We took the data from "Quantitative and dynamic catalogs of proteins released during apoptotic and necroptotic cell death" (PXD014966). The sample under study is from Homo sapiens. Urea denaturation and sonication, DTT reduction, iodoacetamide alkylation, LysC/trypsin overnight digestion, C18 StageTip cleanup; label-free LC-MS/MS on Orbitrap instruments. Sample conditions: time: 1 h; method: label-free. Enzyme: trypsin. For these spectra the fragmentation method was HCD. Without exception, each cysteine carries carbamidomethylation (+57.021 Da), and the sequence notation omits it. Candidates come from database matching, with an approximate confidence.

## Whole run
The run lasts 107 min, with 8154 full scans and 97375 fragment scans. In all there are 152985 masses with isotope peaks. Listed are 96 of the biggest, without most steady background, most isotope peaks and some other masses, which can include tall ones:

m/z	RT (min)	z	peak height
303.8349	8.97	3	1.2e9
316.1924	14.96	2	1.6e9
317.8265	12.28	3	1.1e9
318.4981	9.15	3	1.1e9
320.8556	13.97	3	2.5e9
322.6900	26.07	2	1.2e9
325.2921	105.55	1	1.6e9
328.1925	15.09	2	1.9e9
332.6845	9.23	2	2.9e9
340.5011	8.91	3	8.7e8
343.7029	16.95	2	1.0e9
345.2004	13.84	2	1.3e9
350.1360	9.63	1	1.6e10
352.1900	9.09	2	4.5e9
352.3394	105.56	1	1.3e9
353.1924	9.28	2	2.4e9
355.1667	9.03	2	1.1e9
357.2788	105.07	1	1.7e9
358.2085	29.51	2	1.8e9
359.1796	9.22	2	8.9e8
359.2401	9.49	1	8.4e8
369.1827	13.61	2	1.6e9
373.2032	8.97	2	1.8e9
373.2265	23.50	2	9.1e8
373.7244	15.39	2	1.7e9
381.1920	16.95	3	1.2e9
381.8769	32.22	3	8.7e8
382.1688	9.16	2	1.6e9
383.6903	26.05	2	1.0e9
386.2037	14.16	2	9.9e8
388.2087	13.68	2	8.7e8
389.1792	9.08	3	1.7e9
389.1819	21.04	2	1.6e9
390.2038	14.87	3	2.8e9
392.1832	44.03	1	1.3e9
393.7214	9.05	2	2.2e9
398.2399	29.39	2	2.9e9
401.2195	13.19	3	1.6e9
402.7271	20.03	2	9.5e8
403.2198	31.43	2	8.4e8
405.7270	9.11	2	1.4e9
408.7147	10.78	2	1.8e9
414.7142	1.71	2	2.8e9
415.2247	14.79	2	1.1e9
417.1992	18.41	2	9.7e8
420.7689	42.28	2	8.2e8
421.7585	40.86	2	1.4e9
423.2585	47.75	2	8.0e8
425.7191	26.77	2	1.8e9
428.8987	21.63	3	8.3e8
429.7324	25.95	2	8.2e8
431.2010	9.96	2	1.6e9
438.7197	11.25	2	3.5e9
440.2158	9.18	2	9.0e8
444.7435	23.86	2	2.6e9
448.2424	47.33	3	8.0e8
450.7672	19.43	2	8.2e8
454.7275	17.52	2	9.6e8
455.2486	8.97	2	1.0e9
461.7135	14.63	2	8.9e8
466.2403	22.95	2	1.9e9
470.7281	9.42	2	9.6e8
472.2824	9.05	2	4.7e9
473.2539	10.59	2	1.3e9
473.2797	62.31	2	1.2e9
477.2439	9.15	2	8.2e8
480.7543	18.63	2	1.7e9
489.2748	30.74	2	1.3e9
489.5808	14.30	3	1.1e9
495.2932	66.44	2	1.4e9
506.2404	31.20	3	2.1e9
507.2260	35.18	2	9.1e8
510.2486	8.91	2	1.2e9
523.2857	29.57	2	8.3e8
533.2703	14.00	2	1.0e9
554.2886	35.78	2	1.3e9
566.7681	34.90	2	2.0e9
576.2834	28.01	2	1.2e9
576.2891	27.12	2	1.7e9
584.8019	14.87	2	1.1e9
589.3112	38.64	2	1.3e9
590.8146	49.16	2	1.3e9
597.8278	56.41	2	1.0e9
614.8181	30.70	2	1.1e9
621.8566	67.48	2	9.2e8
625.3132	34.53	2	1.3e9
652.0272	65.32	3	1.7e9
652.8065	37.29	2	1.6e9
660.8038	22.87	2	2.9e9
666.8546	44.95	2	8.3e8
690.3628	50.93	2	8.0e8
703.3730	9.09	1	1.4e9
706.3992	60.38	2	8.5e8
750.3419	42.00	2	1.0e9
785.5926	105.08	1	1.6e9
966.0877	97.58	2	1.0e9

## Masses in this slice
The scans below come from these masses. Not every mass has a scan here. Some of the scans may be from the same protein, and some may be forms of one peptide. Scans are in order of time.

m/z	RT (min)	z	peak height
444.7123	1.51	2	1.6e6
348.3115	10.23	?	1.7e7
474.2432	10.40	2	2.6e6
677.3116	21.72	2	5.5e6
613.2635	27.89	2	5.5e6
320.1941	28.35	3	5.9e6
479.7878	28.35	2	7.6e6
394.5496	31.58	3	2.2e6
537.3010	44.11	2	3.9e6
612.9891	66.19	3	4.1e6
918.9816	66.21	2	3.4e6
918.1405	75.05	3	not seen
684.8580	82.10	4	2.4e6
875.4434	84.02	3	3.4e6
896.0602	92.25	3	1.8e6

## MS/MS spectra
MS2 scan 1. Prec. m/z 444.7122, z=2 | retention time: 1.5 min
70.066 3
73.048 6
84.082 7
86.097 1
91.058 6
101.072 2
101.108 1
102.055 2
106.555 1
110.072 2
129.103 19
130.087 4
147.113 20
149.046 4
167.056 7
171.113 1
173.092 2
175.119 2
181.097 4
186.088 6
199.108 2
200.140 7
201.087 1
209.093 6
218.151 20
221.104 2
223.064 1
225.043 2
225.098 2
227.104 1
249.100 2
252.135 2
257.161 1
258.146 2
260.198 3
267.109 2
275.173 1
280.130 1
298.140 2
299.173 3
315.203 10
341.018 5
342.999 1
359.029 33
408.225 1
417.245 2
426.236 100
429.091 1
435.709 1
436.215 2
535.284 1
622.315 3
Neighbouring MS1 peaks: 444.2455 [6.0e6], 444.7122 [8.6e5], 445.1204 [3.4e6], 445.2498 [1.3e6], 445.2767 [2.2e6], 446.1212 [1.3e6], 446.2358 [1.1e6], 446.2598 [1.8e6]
Fragment annotation: 175.119 -> y1, 436.215 -> y4, 535.284 -> y5, 622.315 -> y6, 267.109 -> b2, 249.100 -> b2-H2O, 102.055 -> a1, 435.709 -> parent-H2O++, 110.072 -> imm(H)
ID: EHSVSSSR (90%)

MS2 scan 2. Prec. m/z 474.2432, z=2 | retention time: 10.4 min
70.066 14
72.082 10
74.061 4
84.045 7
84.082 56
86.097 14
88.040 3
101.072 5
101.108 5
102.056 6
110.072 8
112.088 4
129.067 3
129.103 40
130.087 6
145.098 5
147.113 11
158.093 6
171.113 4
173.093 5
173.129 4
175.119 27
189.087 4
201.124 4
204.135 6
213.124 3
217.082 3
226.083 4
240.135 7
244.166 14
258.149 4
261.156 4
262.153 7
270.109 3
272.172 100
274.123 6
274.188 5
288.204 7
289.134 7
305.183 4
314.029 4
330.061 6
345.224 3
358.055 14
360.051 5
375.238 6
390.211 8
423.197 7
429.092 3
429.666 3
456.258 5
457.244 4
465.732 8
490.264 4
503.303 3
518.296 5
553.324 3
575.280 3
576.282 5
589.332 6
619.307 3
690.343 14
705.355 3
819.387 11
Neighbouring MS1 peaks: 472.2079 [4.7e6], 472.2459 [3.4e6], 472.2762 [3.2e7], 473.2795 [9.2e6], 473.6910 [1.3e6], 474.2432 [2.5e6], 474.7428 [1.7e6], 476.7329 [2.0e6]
Fragment annotation: 175.119 -> y1, 288.204 -> y2, 375.238 -> y3, 490.264 -> y4, 619.307 -> y5, 690.343 -> y6, 819.387 -> y7, 258.149 -> b2, 158.093 -> y1-NH3, 240.135 -> b2-H2O, 101.108 -> a1, 465.732 -> parent-NH3++, 84.045 -> imm(E-H2O), 84.082 -> imm(K-NH3), 86.097 -> imm(L/I), 88.040 -> imm(D), 102.056 -> imm(E), 112.088 -> imm(R-NH3)
ID: KEAEDSLR (99%)

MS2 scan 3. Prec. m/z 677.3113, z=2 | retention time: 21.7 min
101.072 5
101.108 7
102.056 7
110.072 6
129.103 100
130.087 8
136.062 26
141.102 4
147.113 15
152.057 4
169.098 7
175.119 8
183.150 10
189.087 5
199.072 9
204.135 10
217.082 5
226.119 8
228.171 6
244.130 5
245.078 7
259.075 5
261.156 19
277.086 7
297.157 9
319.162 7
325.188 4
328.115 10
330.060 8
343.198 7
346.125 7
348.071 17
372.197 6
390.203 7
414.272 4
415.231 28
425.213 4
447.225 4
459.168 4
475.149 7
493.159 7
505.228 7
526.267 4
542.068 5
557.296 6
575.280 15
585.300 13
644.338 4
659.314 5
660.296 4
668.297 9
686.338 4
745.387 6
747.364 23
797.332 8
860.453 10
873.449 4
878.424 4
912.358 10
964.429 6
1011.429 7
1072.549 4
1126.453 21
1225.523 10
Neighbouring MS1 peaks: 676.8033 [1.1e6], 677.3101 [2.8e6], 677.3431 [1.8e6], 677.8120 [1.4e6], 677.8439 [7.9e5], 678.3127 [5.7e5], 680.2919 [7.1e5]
Fragment annotation: 147.113 -> y1, 261.156 -> y2, 390.203 -> y3, 505.228 -> y4, 668.297 -> y5, 797.332 -> y6, 912.358 -> y7, 1011.429 -> y8, 1126.453 -> y9, 1225.523 -> y10, 228.171 -> b2, 343.198 -> b3, 557.296 -> b5, 686.338 -> b6, 964.429 -> b8, 129.103 -> y1-H2O, 130.087 -> y1-NH3, 244.130 -> y2-NH3, 325.188 -> b3-H2O, 101.108 -> a1, 102.056 -> imm(E)
ID: KVDVDEYDENK (99%)

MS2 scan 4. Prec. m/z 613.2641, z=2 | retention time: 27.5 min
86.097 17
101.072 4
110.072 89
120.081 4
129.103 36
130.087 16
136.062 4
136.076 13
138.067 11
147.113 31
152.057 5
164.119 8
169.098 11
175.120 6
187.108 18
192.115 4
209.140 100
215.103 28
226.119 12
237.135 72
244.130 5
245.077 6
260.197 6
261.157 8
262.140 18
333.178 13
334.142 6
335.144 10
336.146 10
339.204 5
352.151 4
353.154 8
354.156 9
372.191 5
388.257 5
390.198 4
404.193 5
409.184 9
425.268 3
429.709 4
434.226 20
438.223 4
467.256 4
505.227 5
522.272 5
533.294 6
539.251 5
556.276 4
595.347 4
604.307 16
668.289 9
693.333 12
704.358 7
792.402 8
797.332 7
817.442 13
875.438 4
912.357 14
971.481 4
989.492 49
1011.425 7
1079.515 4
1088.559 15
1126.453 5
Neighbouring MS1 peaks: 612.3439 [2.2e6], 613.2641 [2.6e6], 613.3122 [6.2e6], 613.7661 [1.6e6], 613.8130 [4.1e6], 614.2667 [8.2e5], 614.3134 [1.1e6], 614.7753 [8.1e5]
Against scan 3, this peptide measures about 128.09 Da lighter. The peaks in common include that scan's y2, y3, y4, y5, y6, y7, y8 and y9. Moved by the same mass: scan 3's b3 to 215.103 (b2 here).
Fragment annotation: 147.113 -> y1, 261.157 -> y2, 390.198 -> y3, 505.227 -> y4, 668.289 -> y5, 797.332 -> y6, 912.357 -> y7, 1011.425 -> y8, 1126.453 -> y9, 215.103 -> b2, 129.103 -> y1-H2O, 130.087 -> y1-NH3, 244.130 -> y2-NH3, 372.191 -> y3-H2O, 187.108 -> a2, 136.076 -> imm(Y)
ID: VDVDEYDENK (99%)
Further peaks fit a co-eluting peptide: HVGDLGNVTADK (2+), giving 237.135 -> b2, 262.140 -> y2, 333.178 -> y3, 409.184 -> b4, 434.226 -> y4, 533.294 -> y5, 693.333 -> b7, 704.358 -> y7, 792.402 -> b8, 817.442 -> y8, 989.492 -> y10, 1079.515 -> b11, 1088.559 -> y11

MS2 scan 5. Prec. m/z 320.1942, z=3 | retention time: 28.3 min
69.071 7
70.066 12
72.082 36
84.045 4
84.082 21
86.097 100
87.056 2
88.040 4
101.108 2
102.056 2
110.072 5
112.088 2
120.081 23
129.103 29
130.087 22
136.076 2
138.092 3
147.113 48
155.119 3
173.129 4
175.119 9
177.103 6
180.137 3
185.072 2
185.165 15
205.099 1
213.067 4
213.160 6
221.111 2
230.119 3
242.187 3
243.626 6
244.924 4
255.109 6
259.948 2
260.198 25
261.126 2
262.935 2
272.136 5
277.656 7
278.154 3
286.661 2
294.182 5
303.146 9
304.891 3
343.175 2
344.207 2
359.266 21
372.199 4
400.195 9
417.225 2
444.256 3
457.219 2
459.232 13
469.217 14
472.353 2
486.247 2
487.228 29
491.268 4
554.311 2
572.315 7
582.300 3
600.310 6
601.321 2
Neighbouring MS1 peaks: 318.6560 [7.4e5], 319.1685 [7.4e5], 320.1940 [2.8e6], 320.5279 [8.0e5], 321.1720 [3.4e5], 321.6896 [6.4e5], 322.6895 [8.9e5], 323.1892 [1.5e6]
Fragment annotation: 147.113 -> y1, 260.198 -> y2, 359.266 -> y3, 180.137 -> y3++, 472.353 -> y4, 272.136 -> b2, 343.175 -> b3, 400.195 -> b4, 487.228 -> b5, 600.310 -> b6, 129.103 -> y1-H2O, 130.087 -> y1-NH3, 242.187 -> y2-H2O, 255.109 -> b2-NH3, 469.217 -> b5-H2O, 582.300 -> b6-H2O, 88.040 -> a1, 372.199 -> a4, 459.232 -> a5, 572.315 -> a6, 185.165 -> internal IV-CO, 213.160 -> internal IV, 72.082 -> imm(V), 84.082 -> imm(K-NH3), 86.097 -> imm(L/I), 101.108 -> imm(K), 112.088 -> imm(R-NH3)
ID: DRAGSIVLK (99%)

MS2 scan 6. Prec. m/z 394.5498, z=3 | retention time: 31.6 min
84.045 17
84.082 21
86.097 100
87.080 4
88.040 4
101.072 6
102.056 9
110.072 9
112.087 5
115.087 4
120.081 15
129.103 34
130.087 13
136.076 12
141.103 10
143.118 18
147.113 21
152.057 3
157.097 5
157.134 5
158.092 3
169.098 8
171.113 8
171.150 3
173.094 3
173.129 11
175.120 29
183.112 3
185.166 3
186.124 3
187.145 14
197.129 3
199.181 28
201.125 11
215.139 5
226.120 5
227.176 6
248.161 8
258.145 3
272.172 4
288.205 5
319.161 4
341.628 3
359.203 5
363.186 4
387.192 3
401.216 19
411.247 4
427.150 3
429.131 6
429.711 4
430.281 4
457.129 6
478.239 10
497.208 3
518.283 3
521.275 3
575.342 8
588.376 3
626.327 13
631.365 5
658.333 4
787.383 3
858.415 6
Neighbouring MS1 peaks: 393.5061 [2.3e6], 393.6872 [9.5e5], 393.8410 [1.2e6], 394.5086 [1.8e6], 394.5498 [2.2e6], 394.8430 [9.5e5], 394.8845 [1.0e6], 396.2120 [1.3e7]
Fragment annotation: 147.113 -> y1, 248.161 -> y2, 521.275 -> y4, 658.333 -> y5, 787.383 -> y6, 858.415 -> y7, 429.711 -> y7++, 478.239 -> y8++, 319.161 -> y8+++, 227.176 -> b2, 129.103 -> y1-H2O, 130.087 -> y1-NH3, 199.181 -> a2, 84.045 -> imm(E-H2O), 84.082 -> imm(K-NH3), 86.097 -> imm(L/I), 102.056 -> imm(E), 110.072 -> imm(H)
ID: LLPAEHCITK (99%)

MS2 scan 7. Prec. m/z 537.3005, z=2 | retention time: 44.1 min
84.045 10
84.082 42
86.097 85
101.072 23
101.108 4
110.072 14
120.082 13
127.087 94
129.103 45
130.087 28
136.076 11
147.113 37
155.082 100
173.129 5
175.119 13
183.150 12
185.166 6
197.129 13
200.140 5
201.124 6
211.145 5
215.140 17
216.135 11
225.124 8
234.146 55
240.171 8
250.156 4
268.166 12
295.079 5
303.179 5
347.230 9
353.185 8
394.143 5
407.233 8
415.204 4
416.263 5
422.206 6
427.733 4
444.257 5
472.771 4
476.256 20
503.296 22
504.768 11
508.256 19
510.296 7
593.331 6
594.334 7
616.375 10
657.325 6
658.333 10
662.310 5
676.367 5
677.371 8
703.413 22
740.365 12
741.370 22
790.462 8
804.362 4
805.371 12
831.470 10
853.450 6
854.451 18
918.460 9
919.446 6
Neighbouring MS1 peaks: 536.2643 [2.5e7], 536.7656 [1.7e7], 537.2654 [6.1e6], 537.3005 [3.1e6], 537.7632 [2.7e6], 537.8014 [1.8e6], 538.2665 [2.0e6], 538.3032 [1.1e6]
Fragment annotation: 175.119 -> y1, 303.179 -> y2, 416.263 -> y3, 503.296 -> y4, 616.375 -> y5, 703.413 -> y6, 831.470 -> y7, 658.333 -> b6, 407.233 -> y7-H2O++, 225.124 -> b2-H2O, 353.185 -> b3-H2O, 215.140 -> a2, 84.045 -> imm(E-H2O), 86.097 -> imm(L/I), 101.072 -> imm(Q)
ID: ELQSLSLQR (99%)
Further peaks fit a co-eluting peptide: GPLM(+15.99)M(+15.99)YISK (2+), giving 147.113 -> y1, 155.082 -> b2, 234.146 -> y2, 268.166 -> b3, 347.230 -> y3, 415.204 -> b4, 510.296 -> y4, 657.325 -> y5, 804.362 -> y6

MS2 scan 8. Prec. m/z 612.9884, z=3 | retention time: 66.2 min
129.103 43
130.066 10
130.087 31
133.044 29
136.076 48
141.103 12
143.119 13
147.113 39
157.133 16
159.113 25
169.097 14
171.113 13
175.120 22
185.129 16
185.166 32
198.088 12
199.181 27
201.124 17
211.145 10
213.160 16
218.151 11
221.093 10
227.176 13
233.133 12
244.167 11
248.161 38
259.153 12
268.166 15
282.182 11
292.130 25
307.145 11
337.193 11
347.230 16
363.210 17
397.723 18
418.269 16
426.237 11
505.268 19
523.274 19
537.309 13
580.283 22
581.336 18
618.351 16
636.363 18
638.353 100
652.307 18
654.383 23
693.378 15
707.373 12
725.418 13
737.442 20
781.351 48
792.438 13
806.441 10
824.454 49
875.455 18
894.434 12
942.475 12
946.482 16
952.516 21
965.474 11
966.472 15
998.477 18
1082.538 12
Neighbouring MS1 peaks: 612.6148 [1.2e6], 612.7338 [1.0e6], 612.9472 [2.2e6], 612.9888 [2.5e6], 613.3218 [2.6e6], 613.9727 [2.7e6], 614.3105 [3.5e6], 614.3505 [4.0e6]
Fragment annotation: 147.113 -> y1, 248.161 -> y2, 347.230 -> y3, 418.269 -> y4, 581.336 -> y5, 638.353 -> y6, 824.454 -> y8, 952.516 -> y10, 211.145 -> b2, 282.182 -> b3, 654.383 -> b7, 725.418 -> b8, 942.475 -> b10, 129.103 -> y1-H2O, 130.087 -> y1-NH3, 201.124 -> y4-NH3++, 806.441 -> y8-H2O, 537.309 -> b6-H2O, 1082.538 -> b12-H2O, 141.103 -> internal PA-CO, 143.119 -> internal AV-CO, 169.097 -> internal PA, 171.113 -> internal AV, 221.093 -> internal GY, 268.166 -> internal PAV, 292.130 -> internal GYA, 133.044 -> imm(C(cam)), 136.076 -> imm(Y)
ID: LPAVSSVACGASVGYAVTK (99%)
Further peaks fit a co-eluting peptide: HSQAVEELAEQLEQTK (3+), giving 618.351 -> y5, 652.307 -> b6, 781.351 -> b7, 875.455 -> y7, 894.434 -> b8, 946.482 -> y8, 965.474 -> b9

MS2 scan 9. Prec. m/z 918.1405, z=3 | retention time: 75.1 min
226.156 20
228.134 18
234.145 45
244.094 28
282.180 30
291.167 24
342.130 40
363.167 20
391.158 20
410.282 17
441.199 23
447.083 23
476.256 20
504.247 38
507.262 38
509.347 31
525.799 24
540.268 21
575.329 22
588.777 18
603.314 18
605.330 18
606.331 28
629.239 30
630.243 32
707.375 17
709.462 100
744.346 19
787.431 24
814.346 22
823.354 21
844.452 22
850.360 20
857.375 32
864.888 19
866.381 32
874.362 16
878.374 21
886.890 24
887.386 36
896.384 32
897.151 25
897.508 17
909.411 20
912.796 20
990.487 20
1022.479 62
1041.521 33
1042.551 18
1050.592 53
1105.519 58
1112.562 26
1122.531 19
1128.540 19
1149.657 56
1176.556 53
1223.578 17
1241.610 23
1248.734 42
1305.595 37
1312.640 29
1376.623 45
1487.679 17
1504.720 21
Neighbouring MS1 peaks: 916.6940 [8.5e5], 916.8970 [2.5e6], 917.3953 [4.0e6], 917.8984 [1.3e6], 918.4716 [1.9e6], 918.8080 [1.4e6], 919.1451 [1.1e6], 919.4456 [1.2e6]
Fragment annotation: 234.145 -> y2, 507.262 -> y4, 606.331 -> y5, 707.375 -> y6, 1105.519 -> y10, 1176.556 -> y11, 588.777 -> y11++, 1305.595 -> y12, 1376.623 -> y13, 1022.479 -> y19++, 1122.531 -> y21++, 226.156 -> b2, 410.282 -> b4, 509.347 -> b5, 709.462 -> b7, 1050.592 -> b10, 525.799 -> b10++, 1149.657 -> b11, 575.329 -> b11++, 1248.734 -> b12, 1041.521 -> y10-CH4SO, 1112.562 -> y11-CH4SO, 1312.640 -> y13-CH4SO, 1487.679 -> y14-NH3, 744.346 -> y14-NH3++, 990.487 -> y19-CH4SO++, 844.452 -> b17-NH3++, 228.134 -> internal VQ, 282.180 -> internal PAL, 342.130 -> internal PED, 441.199 -> internal PEDV, 540.268 -> internal PEDVV
ID: KPALVSIPEDVVQAEAGGM(+15.99)HTVCLSK (99%)

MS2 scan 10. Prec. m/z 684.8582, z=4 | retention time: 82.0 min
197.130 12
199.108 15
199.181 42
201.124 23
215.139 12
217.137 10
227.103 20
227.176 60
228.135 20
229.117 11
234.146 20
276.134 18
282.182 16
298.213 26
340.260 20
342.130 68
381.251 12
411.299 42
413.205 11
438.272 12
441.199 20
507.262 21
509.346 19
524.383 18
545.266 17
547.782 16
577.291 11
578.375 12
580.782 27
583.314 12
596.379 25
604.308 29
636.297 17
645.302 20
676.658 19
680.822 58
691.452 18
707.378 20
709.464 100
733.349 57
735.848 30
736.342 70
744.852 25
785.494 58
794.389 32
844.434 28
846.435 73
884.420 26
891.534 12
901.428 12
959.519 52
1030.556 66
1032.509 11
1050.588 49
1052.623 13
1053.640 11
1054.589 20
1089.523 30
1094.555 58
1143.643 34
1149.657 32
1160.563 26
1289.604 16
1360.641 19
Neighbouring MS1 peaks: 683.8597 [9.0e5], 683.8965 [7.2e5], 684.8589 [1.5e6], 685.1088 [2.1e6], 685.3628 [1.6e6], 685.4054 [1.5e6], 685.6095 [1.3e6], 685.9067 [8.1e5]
Compared with scan 9, the neutral mass is about 16.00 Da lighter. The peaks in common include that scan's b5, b7, b10, b11, y2, y4 and y6. Shifted by that mass, divided by the ion's charge: that scan's y10 to 1089.523, y11 to 1160.563, y11++ to 580.782, y12 to 1289.604, y13 to 1360.641.
Fragment annotation: 234.146 -> y2, 507.262 -> y4, 707.378 -> y6, 844.434 -> y7, 1032.509 -> y9, 1089.523 -> y10, 545.266 -> y10++, 1160.563 -> y11, 580.782 -> y11++, 1289.604 -> y12, 645.302 -> y12++, 1360.641 -> y13, 680.822 -> y13++, 744.852 -> y14++, 794.389 -> y15++, 901.428 -> y17++, 676.658 -> y19+++, 509.346 -> b5, 596.379 -> b6, 709.464 -> b7, 1050.588 -> b10, 1149.657 -> b11, 636.297 -> y12-H2O++, 735.848 -> y14-H2O++, 736.342 -> y14-NH3++, 197.130 -> b4-NH3++, 691.452 -> b7-H2O, 199.108 -> internal PE-CO, 201.124 -> internal SI, 227.103 -> internal PE, 228.135 -> internal VQ, 282.182 -> internal PAL, 342.130 -> internal PED, 381.251 -> internal PALV, 441.199 -> internal PEDV
ID: KPALVSIPEDVVQAEAGGMHTVCLSK (99%)
Further peaks fit a co-eluting peptide: LLIALLESNQQK (2+), giving 227.176 -> b2, 340.260 -> b3, 411.299 -> b4, 524.383 -> b5, 604.308 -> y5, 733.349 -> y6, 846.435 -> y7, 959.519 -> y8, 1030.556 -> y9, 1143.643 -> y10

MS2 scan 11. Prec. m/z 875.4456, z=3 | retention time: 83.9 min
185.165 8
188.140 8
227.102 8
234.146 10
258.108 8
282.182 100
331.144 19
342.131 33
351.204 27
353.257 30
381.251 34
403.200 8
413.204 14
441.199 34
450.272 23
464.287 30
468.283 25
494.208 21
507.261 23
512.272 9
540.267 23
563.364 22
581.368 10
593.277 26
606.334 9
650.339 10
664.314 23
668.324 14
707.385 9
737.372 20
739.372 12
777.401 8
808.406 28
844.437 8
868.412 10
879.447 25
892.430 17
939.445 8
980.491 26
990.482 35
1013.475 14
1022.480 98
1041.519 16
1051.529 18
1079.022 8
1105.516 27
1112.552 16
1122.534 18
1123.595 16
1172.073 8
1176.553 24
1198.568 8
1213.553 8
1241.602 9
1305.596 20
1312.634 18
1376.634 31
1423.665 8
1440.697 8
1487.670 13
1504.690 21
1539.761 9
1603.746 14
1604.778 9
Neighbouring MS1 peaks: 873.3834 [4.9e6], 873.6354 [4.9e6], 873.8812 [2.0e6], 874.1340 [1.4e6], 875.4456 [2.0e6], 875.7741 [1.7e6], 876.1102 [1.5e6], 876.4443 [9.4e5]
Relative to scan 9, this peptide measures about 128.08 Da lighter. Shared peaks include scan 9's y5, y6, y10, y11, y12, y13, y19++ and y21++. Shifted by that mass: scan 9's b7 to 581.368 (b6 here).
Fragment annotation: 234.146 -> y2, 507.261 -> y4, 606.334 -> y5, 707.385 -> y6, 844.437 -> y7, 1105.516 -> y10, 1176.553 -> y11, 1305.596 -> y12, 1376.634 -> y13, 1504.690 -> y14, 1022.480 -> y19++, 1079.022 -> y20++, 1122.534 -> y21++, 1172.073 -> y22++, 282.182 -> b3, 381.251 -> b4, 468.283 -> b5, 581.368 -> b6, 1041.519 -> y10-CH4SO, 1112.552 -> y11-CH4SO, 1241.602 -> y12-CH4SO, 1312.634 -> y13-CH4SO, 1440.697 -> y14-CH4SO, 1487.670 -> y14-NH3, 1539.761 -> y15-CH4SO, 990.482 -> y19-CH4SO++, 1013.475 -> y19-H2O++, 450.272 -> b5-H2O, 353.257 -> a4, 227.102 -> internal PE, 258.108 -> internal EAG, 342.131 -> internal PED, 441.199 -> internal PEDV, 540.267 -> internal PEDVV, 668.324 -> internal PEDVVQ
ID: PALVSIPEDVVQAEAGGM(+15.99)HTVCLSK (90%)

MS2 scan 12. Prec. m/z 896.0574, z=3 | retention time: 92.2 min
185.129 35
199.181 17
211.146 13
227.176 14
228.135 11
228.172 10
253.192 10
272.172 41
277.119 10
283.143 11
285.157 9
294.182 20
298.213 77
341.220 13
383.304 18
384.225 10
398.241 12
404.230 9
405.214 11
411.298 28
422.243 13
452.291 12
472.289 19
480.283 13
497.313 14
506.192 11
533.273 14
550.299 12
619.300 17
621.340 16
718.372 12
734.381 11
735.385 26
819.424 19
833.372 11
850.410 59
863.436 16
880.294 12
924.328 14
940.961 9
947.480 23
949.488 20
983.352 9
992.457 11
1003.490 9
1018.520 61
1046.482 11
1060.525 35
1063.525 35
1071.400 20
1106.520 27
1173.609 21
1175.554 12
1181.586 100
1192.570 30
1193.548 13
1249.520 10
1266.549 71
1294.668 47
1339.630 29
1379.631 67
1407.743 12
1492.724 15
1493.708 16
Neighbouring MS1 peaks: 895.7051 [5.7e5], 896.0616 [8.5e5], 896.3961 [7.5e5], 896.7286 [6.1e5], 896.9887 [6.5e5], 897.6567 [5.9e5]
Fragment annotation: 294.182 -> y2, 422.243 -> y3, 550.299 -> y4, 621.340 -> y5, 735.385 -> y6, 850.410 -> y7, 949.488 -> y8, 1063.525 -> y9, 1192.570 -> y10, 1339.630 -> y11, 211.146 -> b2, 924.328 -> b9, 1071.400 -> b10, 404.230 -> y3-H2O, 405.214 -> y3-NH3, 533.273 -> y4-NH3, 1175.554 -> y10-NH3
ID: LPSTGEGTQFYLFENVDNAQQFK with an iron(III) ion in place of three protons (+52.911 Da) (unlocalised) (90%)

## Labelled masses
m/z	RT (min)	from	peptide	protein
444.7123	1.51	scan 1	EHSVSSSR	ZNF830
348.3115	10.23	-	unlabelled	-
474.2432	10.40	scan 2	KEAEDSLR	NARS1
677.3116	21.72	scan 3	KVDVDEYDENK	ARPC5
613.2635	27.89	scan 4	VDVDEYDENK	ARPC5
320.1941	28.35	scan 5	DRAGSIVLK	ARPC5
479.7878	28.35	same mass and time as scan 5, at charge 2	DRAGSIVLK	ARPC5
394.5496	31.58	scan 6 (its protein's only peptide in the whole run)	LLPAEHCITK	ZMIZ2 (or a close relative) (rests on one peptide)
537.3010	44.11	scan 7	ELQSLSLQR	DMAC2 (or a close relative)
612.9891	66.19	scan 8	LPAVSSVACGASVGYAVTK	RCC1
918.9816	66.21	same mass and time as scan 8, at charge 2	LPAVSSVACGASVGYAVTK	RCC1
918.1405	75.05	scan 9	KPALVSIPEDVVQAEAGGM(+15.99)HTVCLSK	RCC1
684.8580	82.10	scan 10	KPALVSIPEDVVQAEAGGMHTVCLSK	RCC1
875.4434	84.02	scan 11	PALVSIPEDVVQAEAGGM(+15.99)HTVCLSK	RCC1
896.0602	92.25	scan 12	LPSTGEGTQFYLFENVDNAQQFK and an iron(III) ion in place of three protons (+52.911 Da), position not fixed by the fragments	HMOX2

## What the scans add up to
- Scans 3, 4 and 5: 3 peptides of Actin-related protein 2/3 complex subunit 5 (ARPC5, O15511). These scans cover residues 13-23 and 73-81 of its 151 residues.
- Scans 8, 9, 10 and 11: 3 peptides of Regulator of chromosome condensation (RCC1, P18754). These scans cover residues 59-84 and 344-362 of its 421 residues.